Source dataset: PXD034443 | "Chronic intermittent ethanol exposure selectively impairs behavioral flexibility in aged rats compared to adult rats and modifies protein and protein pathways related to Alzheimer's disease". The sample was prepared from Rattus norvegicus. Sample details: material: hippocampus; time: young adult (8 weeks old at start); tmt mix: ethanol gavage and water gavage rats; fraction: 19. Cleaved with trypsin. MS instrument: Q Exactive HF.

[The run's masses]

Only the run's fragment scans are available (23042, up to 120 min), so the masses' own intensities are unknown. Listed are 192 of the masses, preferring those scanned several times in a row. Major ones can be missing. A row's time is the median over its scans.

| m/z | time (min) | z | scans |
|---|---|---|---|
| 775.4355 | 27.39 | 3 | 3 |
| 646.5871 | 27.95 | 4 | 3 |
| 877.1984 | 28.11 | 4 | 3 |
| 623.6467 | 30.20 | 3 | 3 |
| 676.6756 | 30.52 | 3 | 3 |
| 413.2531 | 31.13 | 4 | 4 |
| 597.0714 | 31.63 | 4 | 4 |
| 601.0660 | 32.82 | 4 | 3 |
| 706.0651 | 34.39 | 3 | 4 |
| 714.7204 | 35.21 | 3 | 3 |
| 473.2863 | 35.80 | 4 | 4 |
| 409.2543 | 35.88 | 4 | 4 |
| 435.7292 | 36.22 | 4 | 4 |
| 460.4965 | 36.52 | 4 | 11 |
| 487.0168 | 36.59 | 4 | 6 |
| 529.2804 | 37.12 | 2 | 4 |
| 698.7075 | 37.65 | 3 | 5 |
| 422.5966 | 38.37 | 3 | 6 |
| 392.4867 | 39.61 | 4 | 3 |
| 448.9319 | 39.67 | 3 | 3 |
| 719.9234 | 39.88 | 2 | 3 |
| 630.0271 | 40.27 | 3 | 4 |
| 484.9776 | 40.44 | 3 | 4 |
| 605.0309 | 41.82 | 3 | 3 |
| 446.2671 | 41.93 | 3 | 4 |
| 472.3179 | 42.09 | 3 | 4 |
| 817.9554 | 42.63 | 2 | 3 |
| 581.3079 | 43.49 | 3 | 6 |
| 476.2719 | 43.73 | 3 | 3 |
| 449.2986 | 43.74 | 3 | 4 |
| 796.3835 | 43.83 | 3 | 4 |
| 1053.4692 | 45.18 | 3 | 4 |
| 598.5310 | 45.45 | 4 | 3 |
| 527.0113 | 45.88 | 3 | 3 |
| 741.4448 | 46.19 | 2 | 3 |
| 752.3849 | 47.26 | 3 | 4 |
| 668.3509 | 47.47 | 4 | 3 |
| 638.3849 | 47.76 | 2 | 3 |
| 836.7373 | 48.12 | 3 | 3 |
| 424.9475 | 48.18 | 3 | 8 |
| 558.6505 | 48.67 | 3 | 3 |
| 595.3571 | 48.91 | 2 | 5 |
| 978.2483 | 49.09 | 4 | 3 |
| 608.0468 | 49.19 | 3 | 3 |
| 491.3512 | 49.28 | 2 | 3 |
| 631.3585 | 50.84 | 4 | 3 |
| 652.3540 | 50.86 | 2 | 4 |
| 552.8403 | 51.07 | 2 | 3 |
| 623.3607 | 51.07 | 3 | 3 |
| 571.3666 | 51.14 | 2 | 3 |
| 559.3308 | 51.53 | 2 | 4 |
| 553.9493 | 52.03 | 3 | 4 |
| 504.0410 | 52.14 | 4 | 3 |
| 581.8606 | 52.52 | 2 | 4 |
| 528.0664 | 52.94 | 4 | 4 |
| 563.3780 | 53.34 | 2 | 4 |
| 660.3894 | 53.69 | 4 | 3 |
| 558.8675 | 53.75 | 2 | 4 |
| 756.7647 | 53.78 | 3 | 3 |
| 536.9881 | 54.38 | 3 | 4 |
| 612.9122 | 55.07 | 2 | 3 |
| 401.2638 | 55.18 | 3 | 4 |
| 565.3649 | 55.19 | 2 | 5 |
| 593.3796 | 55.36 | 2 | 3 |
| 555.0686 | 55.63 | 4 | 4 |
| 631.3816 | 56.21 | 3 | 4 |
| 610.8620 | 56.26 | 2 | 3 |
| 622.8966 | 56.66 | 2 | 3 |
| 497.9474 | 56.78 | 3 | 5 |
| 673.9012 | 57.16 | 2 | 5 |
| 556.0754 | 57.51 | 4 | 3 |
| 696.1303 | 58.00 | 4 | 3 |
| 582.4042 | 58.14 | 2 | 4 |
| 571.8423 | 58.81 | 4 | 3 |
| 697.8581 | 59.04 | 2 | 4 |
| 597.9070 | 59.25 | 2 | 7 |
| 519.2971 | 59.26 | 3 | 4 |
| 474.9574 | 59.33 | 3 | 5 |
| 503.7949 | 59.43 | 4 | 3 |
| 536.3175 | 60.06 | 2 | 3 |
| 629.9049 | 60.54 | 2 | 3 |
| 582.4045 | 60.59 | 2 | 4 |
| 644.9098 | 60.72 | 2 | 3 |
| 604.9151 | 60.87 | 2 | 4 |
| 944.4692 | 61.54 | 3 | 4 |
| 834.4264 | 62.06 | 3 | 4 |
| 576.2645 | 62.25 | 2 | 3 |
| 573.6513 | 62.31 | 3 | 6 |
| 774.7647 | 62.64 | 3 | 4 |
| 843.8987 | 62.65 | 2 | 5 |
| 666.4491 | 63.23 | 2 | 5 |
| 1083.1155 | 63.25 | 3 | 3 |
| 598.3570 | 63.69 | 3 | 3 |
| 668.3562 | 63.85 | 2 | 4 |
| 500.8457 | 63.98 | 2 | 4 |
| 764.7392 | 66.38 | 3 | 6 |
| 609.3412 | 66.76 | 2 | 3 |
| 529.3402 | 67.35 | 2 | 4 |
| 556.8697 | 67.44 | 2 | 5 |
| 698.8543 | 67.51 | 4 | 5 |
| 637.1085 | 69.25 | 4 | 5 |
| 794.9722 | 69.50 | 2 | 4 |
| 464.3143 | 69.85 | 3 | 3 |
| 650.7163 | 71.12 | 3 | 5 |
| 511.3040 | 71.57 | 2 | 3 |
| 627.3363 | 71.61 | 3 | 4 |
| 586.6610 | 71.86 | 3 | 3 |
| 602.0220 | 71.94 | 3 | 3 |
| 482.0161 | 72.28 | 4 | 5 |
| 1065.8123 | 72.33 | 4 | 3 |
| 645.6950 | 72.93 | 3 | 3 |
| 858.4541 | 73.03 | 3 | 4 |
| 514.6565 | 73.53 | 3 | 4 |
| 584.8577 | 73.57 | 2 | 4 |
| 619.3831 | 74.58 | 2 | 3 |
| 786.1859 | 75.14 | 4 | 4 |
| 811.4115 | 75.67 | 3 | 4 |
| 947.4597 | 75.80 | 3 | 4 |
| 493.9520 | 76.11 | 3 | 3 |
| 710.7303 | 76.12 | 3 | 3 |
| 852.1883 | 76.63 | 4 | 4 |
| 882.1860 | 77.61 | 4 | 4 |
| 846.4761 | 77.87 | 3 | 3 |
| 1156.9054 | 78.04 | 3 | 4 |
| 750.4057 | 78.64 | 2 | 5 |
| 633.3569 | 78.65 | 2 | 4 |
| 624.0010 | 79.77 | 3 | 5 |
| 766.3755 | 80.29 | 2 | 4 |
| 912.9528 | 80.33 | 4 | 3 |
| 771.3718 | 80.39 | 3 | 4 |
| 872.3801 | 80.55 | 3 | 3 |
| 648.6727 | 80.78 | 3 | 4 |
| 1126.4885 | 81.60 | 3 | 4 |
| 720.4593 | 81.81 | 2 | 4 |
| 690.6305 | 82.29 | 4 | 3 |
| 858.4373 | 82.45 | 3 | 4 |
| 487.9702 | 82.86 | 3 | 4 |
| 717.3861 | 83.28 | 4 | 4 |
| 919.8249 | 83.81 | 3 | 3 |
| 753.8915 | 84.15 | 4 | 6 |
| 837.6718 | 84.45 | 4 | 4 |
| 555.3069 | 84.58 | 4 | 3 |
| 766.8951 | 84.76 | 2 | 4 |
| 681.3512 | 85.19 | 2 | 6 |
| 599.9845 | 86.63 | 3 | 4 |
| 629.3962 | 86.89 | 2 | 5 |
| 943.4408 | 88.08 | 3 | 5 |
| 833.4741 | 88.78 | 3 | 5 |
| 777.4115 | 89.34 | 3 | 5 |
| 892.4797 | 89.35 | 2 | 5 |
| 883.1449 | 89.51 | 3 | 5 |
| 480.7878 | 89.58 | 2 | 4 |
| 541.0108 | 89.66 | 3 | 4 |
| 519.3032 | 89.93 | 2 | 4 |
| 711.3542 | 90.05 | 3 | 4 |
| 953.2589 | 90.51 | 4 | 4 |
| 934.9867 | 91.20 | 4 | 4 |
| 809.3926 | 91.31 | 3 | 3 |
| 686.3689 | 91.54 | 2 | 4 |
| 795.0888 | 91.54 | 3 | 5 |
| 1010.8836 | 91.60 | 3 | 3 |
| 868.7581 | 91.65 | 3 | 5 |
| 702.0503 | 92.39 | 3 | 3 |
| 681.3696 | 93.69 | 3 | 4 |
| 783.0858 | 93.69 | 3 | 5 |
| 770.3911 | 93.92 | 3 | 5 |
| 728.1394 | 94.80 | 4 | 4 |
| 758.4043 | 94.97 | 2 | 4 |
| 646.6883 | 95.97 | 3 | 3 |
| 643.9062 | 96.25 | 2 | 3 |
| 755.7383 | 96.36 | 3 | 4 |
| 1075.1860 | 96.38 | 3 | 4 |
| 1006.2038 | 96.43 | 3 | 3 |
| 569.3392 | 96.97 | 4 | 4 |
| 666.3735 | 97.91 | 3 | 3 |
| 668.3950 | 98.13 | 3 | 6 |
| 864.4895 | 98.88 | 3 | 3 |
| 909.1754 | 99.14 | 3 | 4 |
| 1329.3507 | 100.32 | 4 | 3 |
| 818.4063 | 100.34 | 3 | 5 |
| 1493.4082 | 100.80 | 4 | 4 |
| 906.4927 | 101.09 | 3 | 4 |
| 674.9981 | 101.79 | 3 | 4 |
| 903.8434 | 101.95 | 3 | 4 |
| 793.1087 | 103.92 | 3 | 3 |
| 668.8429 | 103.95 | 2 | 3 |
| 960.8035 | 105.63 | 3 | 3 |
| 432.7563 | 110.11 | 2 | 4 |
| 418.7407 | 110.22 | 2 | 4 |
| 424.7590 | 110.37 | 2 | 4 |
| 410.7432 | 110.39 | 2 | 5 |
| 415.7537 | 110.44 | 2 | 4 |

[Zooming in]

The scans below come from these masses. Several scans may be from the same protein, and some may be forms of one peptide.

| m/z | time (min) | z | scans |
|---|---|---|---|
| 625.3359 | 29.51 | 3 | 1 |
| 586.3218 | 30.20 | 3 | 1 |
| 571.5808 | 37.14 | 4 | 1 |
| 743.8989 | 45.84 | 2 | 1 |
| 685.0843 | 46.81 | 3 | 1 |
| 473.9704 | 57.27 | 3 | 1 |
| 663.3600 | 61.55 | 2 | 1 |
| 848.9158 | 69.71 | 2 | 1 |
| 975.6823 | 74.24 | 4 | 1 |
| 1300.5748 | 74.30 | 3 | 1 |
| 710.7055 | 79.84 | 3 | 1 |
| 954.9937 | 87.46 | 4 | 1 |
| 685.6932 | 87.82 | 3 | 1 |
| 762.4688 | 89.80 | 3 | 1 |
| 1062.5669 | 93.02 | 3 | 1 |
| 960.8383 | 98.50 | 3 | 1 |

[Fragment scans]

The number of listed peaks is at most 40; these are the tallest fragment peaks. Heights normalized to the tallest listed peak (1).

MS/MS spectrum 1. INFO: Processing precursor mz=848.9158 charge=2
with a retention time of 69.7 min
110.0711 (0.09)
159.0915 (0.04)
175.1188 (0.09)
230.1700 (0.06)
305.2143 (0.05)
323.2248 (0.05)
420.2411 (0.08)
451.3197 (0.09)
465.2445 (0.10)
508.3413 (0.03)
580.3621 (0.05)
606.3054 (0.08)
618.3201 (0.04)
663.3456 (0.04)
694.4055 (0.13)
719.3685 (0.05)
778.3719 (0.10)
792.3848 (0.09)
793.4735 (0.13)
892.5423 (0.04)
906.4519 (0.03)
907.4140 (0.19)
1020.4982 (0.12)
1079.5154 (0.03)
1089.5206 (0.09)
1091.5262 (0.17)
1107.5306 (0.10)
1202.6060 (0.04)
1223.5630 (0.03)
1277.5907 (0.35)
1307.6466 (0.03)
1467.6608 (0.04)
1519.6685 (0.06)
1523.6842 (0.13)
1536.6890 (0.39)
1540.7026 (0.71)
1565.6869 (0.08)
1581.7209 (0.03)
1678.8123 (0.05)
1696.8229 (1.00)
Possible sequences:
1) [TMTpro]-DGEWWTGSIGER: very strong, 99%
Protein: Intersectin 2 (Itsn2, A0A8I6A8K6)
Fragment annotation:
y1 175.12
y6 618.32
y7 719.37
y9 1091.53
y11 1277.59
b1 420.24
b3 606.31
b4 792.38
b6 1079.52
b8 1223.56
precursor 1696.82
imm(W) 159.09
cleaved tag 305.21

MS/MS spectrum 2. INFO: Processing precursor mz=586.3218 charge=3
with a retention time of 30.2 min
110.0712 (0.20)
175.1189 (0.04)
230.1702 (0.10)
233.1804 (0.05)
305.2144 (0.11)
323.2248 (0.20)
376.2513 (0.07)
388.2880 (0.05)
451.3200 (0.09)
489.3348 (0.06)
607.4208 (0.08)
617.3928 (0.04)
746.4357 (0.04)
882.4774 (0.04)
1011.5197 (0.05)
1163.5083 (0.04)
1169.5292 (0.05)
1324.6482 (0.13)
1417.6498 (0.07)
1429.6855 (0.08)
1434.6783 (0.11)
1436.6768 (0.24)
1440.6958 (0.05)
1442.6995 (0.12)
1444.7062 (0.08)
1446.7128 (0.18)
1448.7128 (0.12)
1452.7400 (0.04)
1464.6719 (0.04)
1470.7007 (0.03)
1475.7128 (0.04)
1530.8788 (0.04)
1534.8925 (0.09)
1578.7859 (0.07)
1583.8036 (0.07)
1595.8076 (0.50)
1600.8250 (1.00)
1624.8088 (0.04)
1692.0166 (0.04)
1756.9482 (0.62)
Possible sequences:
1) [TMTpro]-ALQEEC[Carbamidomethyl]DRK[TMTpro]: strong, 90%
Protein: Mediator of RNA polymerase II transcription subunit 22 (Med22, A0JPN6)
Fragment annotation:
y1 451.32
y2 607.42
y4 882.48
y5 1011.52
b1 376.25
b2 489.33
b3 617.39
b4 746.44
precursor 1756.95
cleaved tag 305.21

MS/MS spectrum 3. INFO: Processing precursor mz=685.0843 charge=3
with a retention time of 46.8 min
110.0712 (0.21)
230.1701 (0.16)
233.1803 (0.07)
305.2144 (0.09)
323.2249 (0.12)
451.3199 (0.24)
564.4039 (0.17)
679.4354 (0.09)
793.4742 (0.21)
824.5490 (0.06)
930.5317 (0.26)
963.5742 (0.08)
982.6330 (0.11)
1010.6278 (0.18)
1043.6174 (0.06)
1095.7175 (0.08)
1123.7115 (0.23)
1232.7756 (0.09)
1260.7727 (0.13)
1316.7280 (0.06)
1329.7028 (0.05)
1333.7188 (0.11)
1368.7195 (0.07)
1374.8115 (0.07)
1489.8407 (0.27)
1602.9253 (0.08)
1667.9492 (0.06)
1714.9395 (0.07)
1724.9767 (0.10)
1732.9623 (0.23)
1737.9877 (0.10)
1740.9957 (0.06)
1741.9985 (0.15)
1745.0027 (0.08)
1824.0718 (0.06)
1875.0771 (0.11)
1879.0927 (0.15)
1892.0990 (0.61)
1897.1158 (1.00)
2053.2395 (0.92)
Possible sequences:
1) [TMTpro]-K[TMTpro]SWLHNDLK[TMTpro]: very strong, 99%
Protein: NADH-ubiquinone oxidoreductase 75 kDa subunit, mitochondrial (Ndufs1, Q66HF1)
Fragment annotation:
y1 451.32
y2 564.40
y3 679.44
y4 793.47
y5 930.53
y6 1043.62
y8 1316.73
b2 824.55
b3 1010.63
b4 1123.71
b5 1260.77
b6 1374.81
b7 1489.84
b8 1602.93
a3 982.63
a4 1095.72
a5 1232.78
precursor 2053.24
imm(H) 110.07
cleaved tag 305.21

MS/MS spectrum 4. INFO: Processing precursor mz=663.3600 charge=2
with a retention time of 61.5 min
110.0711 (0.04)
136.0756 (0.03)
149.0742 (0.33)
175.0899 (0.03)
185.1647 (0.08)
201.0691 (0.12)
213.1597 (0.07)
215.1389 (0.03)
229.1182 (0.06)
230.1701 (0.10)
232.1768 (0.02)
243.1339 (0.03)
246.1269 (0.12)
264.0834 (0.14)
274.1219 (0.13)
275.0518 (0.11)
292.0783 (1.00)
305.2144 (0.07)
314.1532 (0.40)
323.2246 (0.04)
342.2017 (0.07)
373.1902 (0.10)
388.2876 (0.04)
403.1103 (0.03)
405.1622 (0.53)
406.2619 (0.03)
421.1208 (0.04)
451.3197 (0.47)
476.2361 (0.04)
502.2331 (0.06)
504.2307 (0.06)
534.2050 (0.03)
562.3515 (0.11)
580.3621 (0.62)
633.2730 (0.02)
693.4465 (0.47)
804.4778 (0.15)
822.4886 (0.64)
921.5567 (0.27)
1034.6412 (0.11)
Possible sequences:
1) MC[Carbamidomethyl]LVEIEK[TMTpro]: very strong, 99%
Protein: NADH-ubiquinone oxidoreductase 75 kDa subunit, mitochondrial (Ndufs1, Q66HF1)
Fragment annotation:
y1 451.32
y2 580.36
y3 693.45
y4 822.49
y5 921.56
y6 1034.64
b2 292.08
b3 405.16
b4 504.23
b5 633.27
y2-H2O 562.35
y4-H2O 804.48
a2 264.08
a4 476.24
LV-CO internal 185.16
LV internal 213.16
EI-CO internal 215.14
VE internal 229.12
EI internal 243.13
C[Carbamidomethyl]L-CO internal 246.13
C[Carbamidomethyl]L internal 274.12
LVE internal 342.20
C[Carbamidomethyl]LV internal 373.19
C[Carbamidomethyl]LVE internal 502.23
cleaved tag 305.21

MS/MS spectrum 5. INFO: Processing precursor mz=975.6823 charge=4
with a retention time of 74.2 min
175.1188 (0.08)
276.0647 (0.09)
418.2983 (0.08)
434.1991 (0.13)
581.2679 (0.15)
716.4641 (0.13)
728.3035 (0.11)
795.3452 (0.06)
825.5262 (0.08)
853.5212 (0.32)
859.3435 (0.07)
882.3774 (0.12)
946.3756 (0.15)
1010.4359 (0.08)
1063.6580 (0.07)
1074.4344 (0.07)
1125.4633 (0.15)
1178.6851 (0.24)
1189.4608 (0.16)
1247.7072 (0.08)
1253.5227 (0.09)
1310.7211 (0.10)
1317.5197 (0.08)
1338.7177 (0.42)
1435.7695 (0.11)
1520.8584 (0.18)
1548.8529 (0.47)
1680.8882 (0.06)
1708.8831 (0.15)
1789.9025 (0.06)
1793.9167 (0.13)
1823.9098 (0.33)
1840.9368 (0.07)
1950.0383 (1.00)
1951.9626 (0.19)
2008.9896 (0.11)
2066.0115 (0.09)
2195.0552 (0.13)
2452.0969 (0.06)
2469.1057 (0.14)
Possible sequences:
1) [TMTpro]-LLANHPLDC[Carbamidomethyl]PIC[Carbamidomethyl]DQGGEC[Carbamidomethyl]DLQDQSMM[Oxidation]FGSDR: strong, 95%
Protein: NADH-ubiquinone oxidoreductase 75 kDa subunit, mitochondrial (Ndufs1, Q66HF1)
Fragment annotation:
y1 175.12
y4 434.20
y5 581.27
y6 728.30
y7 859.34
y8 946.38
y9 1074.43
y10 1189.46
y11 1317.52
b1 418.30
b4 716.46
b5 853.52
b7 1063.66
b8 1178.69
b9 1338.72
b10 1435.77
b11 1548.85
b12 1708.88
b13 1823.91
b14 1951.96
b15 2008.99
b16 2066.01
b17 2195.06
y7-CH4SO 795.35
y8-CH4SO 882.38
y9-CH4SO 1010.44
y10-CH4SO 1125.46
y11-CH4SO 1253.52
b19-H2O 2452.10
a5 825.53
a9 1310.72
a11 1520.86
a12 1680.89
DC[Carbamidomethyl] internal 276.06

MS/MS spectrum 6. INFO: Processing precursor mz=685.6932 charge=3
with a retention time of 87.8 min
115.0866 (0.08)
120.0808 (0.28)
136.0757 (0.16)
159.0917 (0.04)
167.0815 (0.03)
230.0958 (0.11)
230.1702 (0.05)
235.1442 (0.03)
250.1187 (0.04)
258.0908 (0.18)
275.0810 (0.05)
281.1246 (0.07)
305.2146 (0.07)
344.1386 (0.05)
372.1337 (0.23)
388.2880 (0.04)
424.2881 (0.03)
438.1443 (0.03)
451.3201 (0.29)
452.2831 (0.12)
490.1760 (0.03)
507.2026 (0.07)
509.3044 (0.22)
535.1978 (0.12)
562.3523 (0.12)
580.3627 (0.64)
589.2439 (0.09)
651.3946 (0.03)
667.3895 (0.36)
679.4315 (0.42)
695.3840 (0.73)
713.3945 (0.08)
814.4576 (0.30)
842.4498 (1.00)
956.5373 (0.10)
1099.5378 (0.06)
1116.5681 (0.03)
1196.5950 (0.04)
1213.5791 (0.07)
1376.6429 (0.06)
Possible sequences:
1) [TMTpro]-FGWFPC[Carbamidomethyl]NYVEK[TMTpro]: very strong, 99%
Protein: Intersectin 2 (Itsn2, A0A8I6A8K6)
Fragment annotation:
y1 451.32
y2 580.36
y3 679.43
y5 956.54
y6 1116.57
b1 452.28
b2 509.30
b3 695.38
b4 842.45
b6 1099.54
b7 1213.58
b8 1376.64
y2-H2O 562.35
y7-NH3 1196.60
a1 424.29
a3 667.39
a4 814.46
PC[Carbamidomethyl]-CO internal 230.10
PC[Carbamidomethyl] internal 258.09
C[Carbamidomethyl]N internal 275.08
PC[Carbamidomethyl]N internal 372.13
C[Carbamidomethyl]NY internal 438.14
PC[Carbamidomethyl]NY internal 535.20
imm(F) 120.08
imm(Y) 136.08
imm(W) 159.09
cleaved tag 305.21

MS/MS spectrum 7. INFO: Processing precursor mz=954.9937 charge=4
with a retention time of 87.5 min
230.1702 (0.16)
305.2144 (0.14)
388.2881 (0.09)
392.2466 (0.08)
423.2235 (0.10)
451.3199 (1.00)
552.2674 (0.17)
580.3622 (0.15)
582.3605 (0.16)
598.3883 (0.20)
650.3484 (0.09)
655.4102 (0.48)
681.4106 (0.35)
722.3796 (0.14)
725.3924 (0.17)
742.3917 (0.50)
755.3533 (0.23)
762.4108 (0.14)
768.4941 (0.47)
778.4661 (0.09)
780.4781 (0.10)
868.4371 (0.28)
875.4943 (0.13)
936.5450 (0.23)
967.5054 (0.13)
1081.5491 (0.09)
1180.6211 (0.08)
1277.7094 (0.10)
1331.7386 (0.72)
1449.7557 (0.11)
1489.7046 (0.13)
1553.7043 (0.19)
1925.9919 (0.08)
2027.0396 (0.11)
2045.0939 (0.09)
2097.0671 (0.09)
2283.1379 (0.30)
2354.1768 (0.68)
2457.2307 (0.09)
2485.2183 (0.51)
Possible sequences:
1) [TMTpro]-SPSWISASVTEPLEHTAGEAMPPVEEVTEK[TMTpro]: strong, 90%
Protein: A-kinase anchor protein 12 (Akap12, Q5QD51)
Fragment annotation:
y1 451.32
y2 580.36
y3 681.41
y4 780.48
y9 1331.74
b1 392.25
b4 762.41
b5 875.49
b11 1449.76
b15 1925.99
b16 2027.04
PPVE internal 423.22
PPVEE internal 552.27
cleaved tag 305.21

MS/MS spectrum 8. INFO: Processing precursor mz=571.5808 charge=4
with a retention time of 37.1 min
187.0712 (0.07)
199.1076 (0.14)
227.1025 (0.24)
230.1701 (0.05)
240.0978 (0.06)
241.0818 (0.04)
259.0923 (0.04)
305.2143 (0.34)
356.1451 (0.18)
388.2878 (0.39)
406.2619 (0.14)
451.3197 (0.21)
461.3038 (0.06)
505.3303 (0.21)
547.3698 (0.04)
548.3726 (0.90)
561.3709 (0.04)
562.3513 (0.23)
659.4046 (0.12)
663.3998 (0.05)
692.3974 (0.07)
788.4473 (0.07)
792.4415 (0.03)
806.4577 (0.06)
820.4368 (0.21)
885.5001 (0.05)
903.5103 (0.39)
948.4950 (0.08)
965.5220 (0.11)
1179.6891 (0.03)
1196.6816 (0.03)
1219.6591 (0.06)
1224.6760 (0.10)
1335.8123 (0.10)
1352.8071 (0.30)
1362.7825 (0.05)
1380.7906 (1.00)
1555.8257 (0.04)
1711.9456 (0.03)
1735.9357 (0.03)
Possible sequences:
1) [TMTpro]-TVGEEQK[TMTpro]PEEPK[TMTpro]: very strong, 99%
Protein: A-kinase anchor protein 12 (Akap12, Q5QD51)
Fragment annotation:
y1 451.32
y2 548.37
y4 806.46
y5 903.51
y6 1335.81
b1 406.26
b2 505.33
b3 562.35
b5 820.44
b6 948.50
b7 1380.79
b10 1735.94
y3-H2O 659.40
y4-H2O 788.45
y5-H2O 885.50
b7-H2O 1362.78
a5 792.44
a7 1352.81
GE internal 187.07
PE-CO internal 199.11
PE internal 227.10
EE-H2O internal 241.08
EE internal 259.09
PEE internal 356.15
QK[TMTpro] internal 561.37
cleaved tag 305.21

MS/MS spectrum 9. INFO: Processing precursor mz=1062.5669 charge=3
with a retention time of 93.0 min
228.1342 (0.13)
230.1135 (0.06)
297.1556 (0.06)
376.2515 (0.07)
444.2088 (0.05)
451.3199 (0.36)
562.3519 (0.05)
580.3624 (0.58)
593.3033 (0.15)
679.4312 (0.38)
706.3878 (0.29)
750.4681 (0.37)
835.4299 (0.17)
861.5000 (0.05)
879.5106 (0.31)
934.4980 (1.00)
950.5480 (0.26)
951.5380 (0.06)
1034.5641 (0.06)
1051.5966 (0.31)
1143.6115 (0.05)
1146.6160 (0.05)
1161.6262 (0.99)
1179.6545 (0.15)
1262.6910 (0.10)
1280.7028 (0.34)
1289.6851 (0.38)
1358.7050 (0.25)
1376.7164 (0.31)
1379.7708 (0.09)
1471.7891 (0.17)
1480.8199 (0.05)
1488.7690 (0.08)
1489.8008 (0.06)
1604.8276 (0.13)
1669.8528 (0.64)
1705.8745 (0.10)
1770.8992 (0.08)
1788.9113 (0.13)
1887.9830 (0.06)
Possible sequences:
1) [TMTpro]-AGC[Carbamidomethyl]IEVQVQSLDTTVTQTAEAVEK[TMTpro]: very strong, 99%
Protein: A-kinase anchor protein 12 (Akap12, Q5QD51)
Fragment annotation:
y1 451.32
y2 580.36
y3 679.43
y4 750.47
y5 879.51
y6 950.55
y7 1051.60
y8 1179.65
y9 1280.70
y10 1379.77
y11 1480.82
b1 376.25
b3 593.30
b4 706.39
b5 835.43
b6 934.50
b8 1161.63
b9 1289.69
b10 1376.72
b11 1489.80
b12 1604.83
b13 1705.87
y2-H2O 562.35
y5-H2O 861.50
y7-NH3 1034.56
y9-H2O 1262.69
b8-H2O 1143.61
b10-H2O 1358.71
b11-H2O 1471.79
b14-H2O 1788.91
b15-H2O 1887.98
VQ internal 228.13
TQ internal 230.11
QSLD internal 444.21

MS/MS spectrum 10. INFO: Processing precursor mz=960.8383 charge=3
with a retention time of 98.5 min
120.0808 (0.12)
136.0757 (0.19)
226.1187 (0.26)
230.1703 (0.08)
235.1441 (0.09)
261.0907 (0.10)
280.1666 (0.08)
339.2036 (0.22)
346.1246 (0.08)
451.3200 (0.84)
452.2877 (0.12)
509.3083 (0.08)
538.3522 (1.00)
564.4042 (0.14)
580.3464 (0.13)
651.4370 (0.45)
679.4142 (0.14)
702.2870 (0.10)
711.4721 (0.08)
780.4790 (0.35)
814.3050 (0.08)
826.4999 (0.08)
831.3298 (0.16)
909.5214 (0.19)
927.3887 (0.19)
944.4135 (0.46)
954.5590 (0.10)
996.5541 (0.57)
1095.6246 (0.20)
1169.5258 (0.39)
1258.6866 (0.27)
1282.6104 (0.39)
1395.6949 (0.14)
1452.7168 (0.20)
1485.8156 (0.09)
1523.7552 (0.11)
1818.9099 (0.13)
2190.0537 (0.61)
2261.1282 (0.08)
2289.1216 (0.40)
Possible sequences:
1) MEAQGNAELPQLLGAVYVSEELSK[TMTpro]: very strong, 99%
Protein: A-kinase anchor protein 12 (Akap12, Q5QD51)
Fragment annotation:
y1 451.32
y2 538.35
y3 651.44
y4 780.48
y5 909.52
y6 996.55
y7 1095.62
y8 1258.69
y11 1485.82
b2 261.09
b7 702.29
b8 831.33
b9 944.41
b11 1169.53
b12 1282.61
b13 1395.69
b14 1452.72
b15 1523.76
b8-NH3 814.31
b9-NH3 927.39
PQ internal 226.12
LPQ internal 339.20
SEE internal 346.12
LPQL internal 452.29
PQLLG internal 509.31
PQLLGA internal 580.35
imm(Y) 136.08

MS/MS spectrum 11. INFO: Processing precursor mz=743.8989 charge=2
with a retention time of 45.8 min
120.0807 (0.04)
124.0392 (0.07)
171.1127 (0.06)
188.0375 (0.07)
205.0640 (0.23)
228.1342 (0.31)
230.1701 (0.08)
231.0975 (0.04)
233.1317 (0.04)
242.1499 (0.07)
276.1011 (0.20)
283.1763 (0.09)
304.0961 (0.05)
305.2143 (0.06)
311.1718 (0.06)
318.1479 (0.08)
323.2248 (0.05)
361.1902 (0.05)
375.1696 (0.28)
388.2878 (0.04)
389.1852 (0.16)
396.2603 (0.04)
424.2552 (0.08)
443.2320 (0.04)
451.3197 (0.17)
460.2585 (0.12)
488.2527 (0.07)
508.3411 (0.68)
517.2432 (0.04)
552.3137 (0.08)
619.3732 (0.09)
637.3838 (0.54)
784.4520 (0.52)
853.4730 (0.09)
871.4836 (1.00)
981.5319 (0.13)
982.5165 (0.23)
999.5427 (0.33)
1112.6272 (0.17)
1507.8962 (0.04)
Possible sequences:
1) VAGM[Oxidation]LQSFEGK[TMTpro]: very strong, 99%
Protein: NADH-ubiquinone oxidoreductase 75 kDa subunit, mitochondrial (Ndufs1, Q66HF1)
Fragment annotation:
y1 451.32
y2 508.34
y3 637.38
y4 784.45
y5 871.48
y6 999.54
y7 1112.63
b2 171.11
b3 228.13
b4 375.17
b5 488.25
y3-H2O 619.37
y5-H2O 853.47
y6-H2O 981.53
y6-NH3 982.52
b4-CH4SO 311.17
b5-CH4SO 424.26
b6-CH4SO 552.31
a5 460.26
GM[Oxidation] internal 205.06
LQ internal 242.15
AGM[Oxidation] internal 276.10
GM[Oxidation]L internal 318.15
M[Oxidation]LQ internal 389.19
imm(F) 120.08
cleaved tag 305.21

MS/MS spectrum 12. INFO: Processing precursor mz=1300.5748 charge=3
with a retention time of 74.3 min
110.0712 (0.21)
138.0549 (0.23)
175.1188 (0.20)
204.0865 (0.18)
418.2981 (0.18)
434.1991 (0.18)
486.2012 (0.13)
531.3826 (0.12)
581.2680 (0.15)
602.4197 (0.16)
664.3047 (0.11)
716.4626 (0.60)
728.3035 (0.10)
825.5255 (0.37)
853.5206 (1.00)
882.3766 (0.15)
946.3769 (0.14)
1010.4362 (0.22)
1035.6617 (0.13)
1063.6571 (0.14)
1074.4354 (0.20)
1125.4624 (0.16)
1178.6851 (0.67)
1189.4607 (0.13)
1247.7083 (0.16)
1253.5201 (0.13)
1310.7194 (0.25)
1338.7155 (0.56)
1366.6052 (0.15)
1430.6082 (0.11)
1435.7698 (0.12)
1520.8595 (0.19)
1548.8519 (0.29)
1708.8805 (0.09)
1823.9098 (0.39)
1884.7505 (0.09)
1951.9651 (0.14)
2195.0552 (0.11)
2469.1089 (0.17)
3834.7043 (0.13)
Same neutral mass as scan 5, in a different charge state and at about the same time. Recurring here: that scan's b17, y1, y4, y5, y6, y8, y9 and y10.
Possible sequences:
1) [TMTpro]-LLANHPLDC[Carbamidomethyl]PIC[Carbamidomethyl]DQGGEC[Carbamidomethyl]DLQDQSMM[Oxidation]FGSDR: strong, 95%
Protein: NADH-ubiquinone oxidoreductase 75 kDa subunit, mitochondrial (Ndufs1, Q66HF1)
Fragment annotation:
y1 175.12
y4 434.20
y5 581.27
y6 728.30
y8 946.38
y9 1074.44
y10 1189.46
y12 1430.61
b1 418.30
b2 531.38
b3 602.42
b4 716.46
b5 853.52
b7 1063.66
b8 1178.69
b9 1338.72
b10 1435.77
b11 1548.85
b12 1708.88
b13 1823.91
b14 1951.97
b17 2195.06
y6-CH4SO 664.30
y8-CH4SO 882.38
y9-CH4SO 1010.44
y10-CH4SO 1125.46
y11-CH4SO 1253.52
y12-CH4SO 1366.61
y17-CH4SO 1884.75
a5 825.53
a7 1035.66
a9 1310.72
a11 1520.86
PLDC[Carbamidomethyl] internal 486.20
imm(H) 110.07

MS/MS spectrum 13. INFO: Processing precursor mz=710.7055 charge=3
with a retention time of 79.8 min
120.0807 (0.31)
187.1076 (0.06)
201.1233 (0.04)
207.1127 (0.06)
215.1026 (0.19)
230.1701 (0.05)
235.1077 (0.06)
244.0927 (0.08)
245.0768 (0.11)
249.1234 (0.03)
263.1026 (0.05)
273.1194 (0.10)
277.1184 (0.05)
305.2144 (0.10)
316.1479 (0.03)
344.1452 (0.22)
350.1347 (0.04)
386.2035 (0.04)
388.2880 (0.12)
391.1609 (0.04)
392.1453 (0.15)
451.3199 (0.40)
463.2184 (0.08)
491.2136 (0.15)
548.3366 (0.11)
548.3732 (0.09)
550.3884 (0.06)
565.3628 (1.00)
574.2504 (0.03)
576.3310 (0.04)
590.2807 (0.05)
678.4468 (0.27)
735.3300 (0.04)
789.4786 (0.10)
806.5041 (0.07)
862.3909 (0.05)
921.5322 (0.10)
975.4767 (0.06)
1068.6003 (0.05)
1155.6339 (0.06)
Possible sequences:
1) VDEFVTGNLSFDQINK[TMTpro]: very strong, 99%
Protein: Alcohol dehydrogenase class-3 (Adh5, P12711)
Fragment annotation:
y1 451.32
y2 565.36
y3 678.45
y4 806.50
y5 921.53
y6 1068.60
y7 1155.63
b2 215.10
b3 344.15
b4 491.21
b5 590.28
b8 862.39
b9 975.48
y2-NH3 548.34
y4-NH3 789.48
a2 187.11
a3 316.15
a4 463.22
VT internal 201.12
SF-CO internal 207.11
SF internal 235.11
DQ internal 244.09
DE internal 245.08
EF-CO internal 249.12
FD internal 263.10
TGN internal 273.12
EF internal 277.12
SFD internal 350.13
TGNL internal 386.20
FDQ internal 391.16
DEF internal 392.15
imm(F) 120.08
cleaved tag 305.21

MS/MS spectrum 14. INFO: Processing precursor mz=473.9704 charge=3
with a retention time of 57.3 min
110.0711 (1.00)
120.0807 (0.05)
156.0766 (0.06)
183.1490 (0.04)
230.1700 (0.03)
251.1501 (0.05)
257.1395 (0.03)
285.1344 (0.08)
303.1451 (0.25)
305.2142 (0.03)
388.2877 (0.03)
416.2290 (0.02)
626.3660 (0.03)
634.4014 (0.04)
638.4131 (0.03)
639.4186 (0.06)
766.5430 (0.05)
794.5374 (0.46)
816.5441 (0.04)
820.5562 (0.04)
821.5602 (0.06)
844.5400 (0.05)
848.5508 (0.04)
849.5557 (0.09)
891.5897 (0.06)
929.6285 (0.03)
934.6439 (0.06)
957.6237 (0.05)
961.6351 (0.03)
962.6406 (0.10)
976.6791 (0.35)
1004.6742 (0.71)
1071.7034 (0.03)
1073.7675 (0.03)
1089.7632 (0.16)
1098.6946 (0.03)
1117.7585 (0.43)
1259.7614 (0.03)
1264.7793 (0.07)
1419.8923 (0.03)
Possible sequences:
1) [TMTpro]-GK[TMTpro]PILHF: strong, 90%
Protein: Alcohol dehydrogenase class-3 (Adh5, P12711)
Fragment annotation:
y2 303.15
y3 416.23
y5 626.37
b2 794.54
b3 891.59
b4 1004.67
b5 1117.76
y2-H2O 285.13
a2 766.54
a4 976.68
a5 1089.76
precursor 1419.89
LH internal 251.15
imm(H) 110.07
imm(F) 120.08
cleaved tag 305.21

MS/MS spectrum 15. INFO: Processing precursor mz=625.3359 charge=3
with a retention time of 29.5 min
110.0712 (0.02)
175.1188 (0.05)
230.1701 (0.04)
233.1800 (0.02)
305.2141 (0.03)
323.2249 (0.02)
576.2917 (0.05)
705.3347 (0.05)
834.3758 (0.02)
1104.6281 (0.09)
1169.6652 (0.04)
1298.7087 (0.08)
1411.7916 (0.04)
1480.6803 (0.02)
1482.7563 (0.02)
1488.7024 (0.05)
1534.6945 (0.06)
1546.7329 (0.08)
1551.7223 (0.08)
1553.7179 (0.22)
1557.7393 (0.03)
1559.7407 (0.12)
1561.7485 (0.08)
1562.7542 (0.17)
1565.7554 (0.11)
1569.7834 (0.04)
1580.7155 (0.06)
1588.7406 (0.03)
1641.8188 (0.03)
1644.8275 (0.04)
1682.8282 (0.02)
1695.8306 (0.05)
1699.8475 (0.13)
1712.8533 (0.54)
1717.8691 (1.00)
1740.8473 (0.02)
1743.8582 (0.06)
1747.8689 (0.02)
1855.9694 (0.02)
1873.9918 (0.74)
Possible sequences:
1) [TMTpro]-SSEK[TMTpro]EELC[Carbamidomethyl]QR: strong, 90%
Protein: Intersectin 2 (Itsn2, A0A8I6A8K6)
Fragment annotation:
y1 175.12
y4 576.29
y5 705.33
y6 834.38
y9 1482.76
b5 1169.67
b6 1298.71
b7 1411.79
precursor 1873.99
cleaved tag 305.21

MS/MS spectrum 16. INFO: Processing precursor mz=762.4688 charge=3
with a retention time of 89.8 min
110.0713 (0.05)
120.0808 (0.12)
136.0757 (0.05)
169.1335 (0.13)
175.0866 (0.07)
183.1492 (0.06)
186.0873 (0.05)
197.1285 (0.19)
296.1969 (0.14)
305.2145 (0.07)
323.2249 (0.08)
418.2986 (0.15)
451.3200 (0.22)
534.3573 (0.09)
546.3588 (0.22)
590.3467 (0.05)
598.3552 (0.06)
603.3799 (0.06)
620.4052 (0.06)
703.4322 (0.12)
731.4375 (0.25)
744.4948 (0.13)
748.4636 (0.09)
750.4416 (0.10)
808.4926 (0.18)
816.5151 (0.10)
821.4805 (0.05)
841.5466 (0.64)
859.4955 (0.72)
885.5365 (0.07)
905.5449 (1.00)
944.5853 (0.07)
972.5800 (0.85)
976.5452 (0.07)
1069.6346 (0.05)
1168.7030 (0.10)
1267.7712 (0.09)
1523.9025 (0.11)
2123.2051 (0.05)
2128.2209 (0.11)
Possible sequences:
1) [TMTpro]-LQGQQLPVVLPPIM[Oxidation]K[TMTpro]: very strong, 99%
Protein: Intersectin 2 (Itsn2, A0A8I6A8K6)
Fragment annotation:
y1 451.32
y2 598.36
y4 808.49
y5 905.54
b1 418.30
b2 546.36
b3 603.38
b4 731.44
b5 859.50
b6 972.58
b7 1069.63
b8 1168.70
b9 1267.77
y2-CH4SO 534.36
y4-CH4SO 744.49
y5-CH4SO 841.55
a6 944.59
PV-CO internal 169.13
QG internal 186.09
PV internal 197.13
PVV internal 296.20
cleaved tag 305.21

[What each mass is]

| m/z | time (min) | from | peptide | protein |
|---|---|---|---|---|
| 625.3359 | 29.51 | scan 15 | [TMTpro]-SSEK[TMTpro]EELC[Carbamidomethyl]QR | Itsn2 |
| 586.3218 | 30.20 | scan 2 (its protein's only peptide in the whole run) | [TMTpro]-ALQEEC[Carbamidomethyl]DRK[TMTpro] | Med22 (rests on one peptide) |
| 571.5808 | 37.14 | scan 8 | [TMTpro]-TVGEEQK[TMTpro]PEEPK[TMTpro] | Akap12 |
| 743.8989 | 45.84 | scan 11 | VAGM[Oxidation]LQSFEGK[TMTpro] | Ndufs1 |
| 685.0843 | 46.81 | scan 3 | [TMTpro]-K[TMTpro]SWLHNDLK[TMTpro] | Ndufs1 |
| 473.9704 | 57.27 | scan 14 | [TMTpro]-GK[TMTpro]PILHF | Adh5 |
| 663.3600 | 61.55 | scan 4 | MC[Carbamidomethyl]LVEIEK[TMTpro] | Ndufs1 |
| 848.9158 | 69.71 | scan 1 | [TMTpro]-DGEWWTGSIGER | Itsn2 |
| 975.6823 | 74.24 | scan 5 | [TMTpro]-LLANHPLDC[Carbamidomethyl]PIC[Carbamidomethyl]DQGGEC[Carbamidomethyl]DLQDQSMM[Oxidation]FGSDR | Ndufs1 |
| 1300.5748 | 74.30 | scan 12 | [TMTpro]-LLANHPLDC[Carbamidomethyl]PIC[Carbamidomethyl]DQGGEC[Carbamidomethyl]DLQDQSMM[Oxidation]FGSDR | Ndufs1 |
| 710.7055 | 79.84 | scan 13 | VDEFVTGNLSFDQINK[TMTpro] | Adh5 |
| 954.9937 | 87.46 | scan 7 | [TMTpro]-SPSWISASVTEPLEHTAGEAMPPVEEVTEK[TMTpro] | Akap12 |
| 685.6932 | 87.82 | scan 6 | [TMTpro]-FGWFPC[Carbamidomethyl]NYVEK[TMTpro] | Itsn2 |
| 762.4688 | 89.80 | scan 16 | [TMTpro]-LQGQQLPVVLPPIM[Oxidation]K[TMTpro] | Itsn2 |
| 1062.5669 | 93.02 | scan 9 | [TMTpro]-AGC[Carbamidomethyl]IEVQVQSLDTTVTQTAEAVEK[TMTpro] | Akap12 |
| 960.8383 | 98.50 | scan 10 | MEAQGNAELPQLLGAVYVSEELSK[TMTpro] | Akap12 |

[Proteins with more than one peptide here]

- Scans 1, 6, 15 and 16: 4 peptides of Intersectin 2 (Itsn2, A0A8I6A8K6). These scans cover residues 90-104, 619-628, 826-836 and 1033-1044 of its 1716 residues.
- Scans 3, 4, 5, 11 and 12: 4 peptides of NADH-ubiquinone oxidoreductase 75 kDa subunit, mitochondrial (Ndufs1, Q66HF1). These scans cover residues 77-84, 120-150, 326-336 and 420-428 of its 727 residues.
- Scans 7, 8, 9 and 10: 4 peptides of A-kinase anchor protein 12 (Akap12, Q5QD51). These scans cover residues 646-657, 843-866, 890-919 and 1361-1384 of its 1687 residues.
- Scans 13 and 14: 2 peptides of Alcohol dehydrogenase class-3 (Adh5, P12711). These scans cover residues 134-140 and 342-357 of its 374 residues.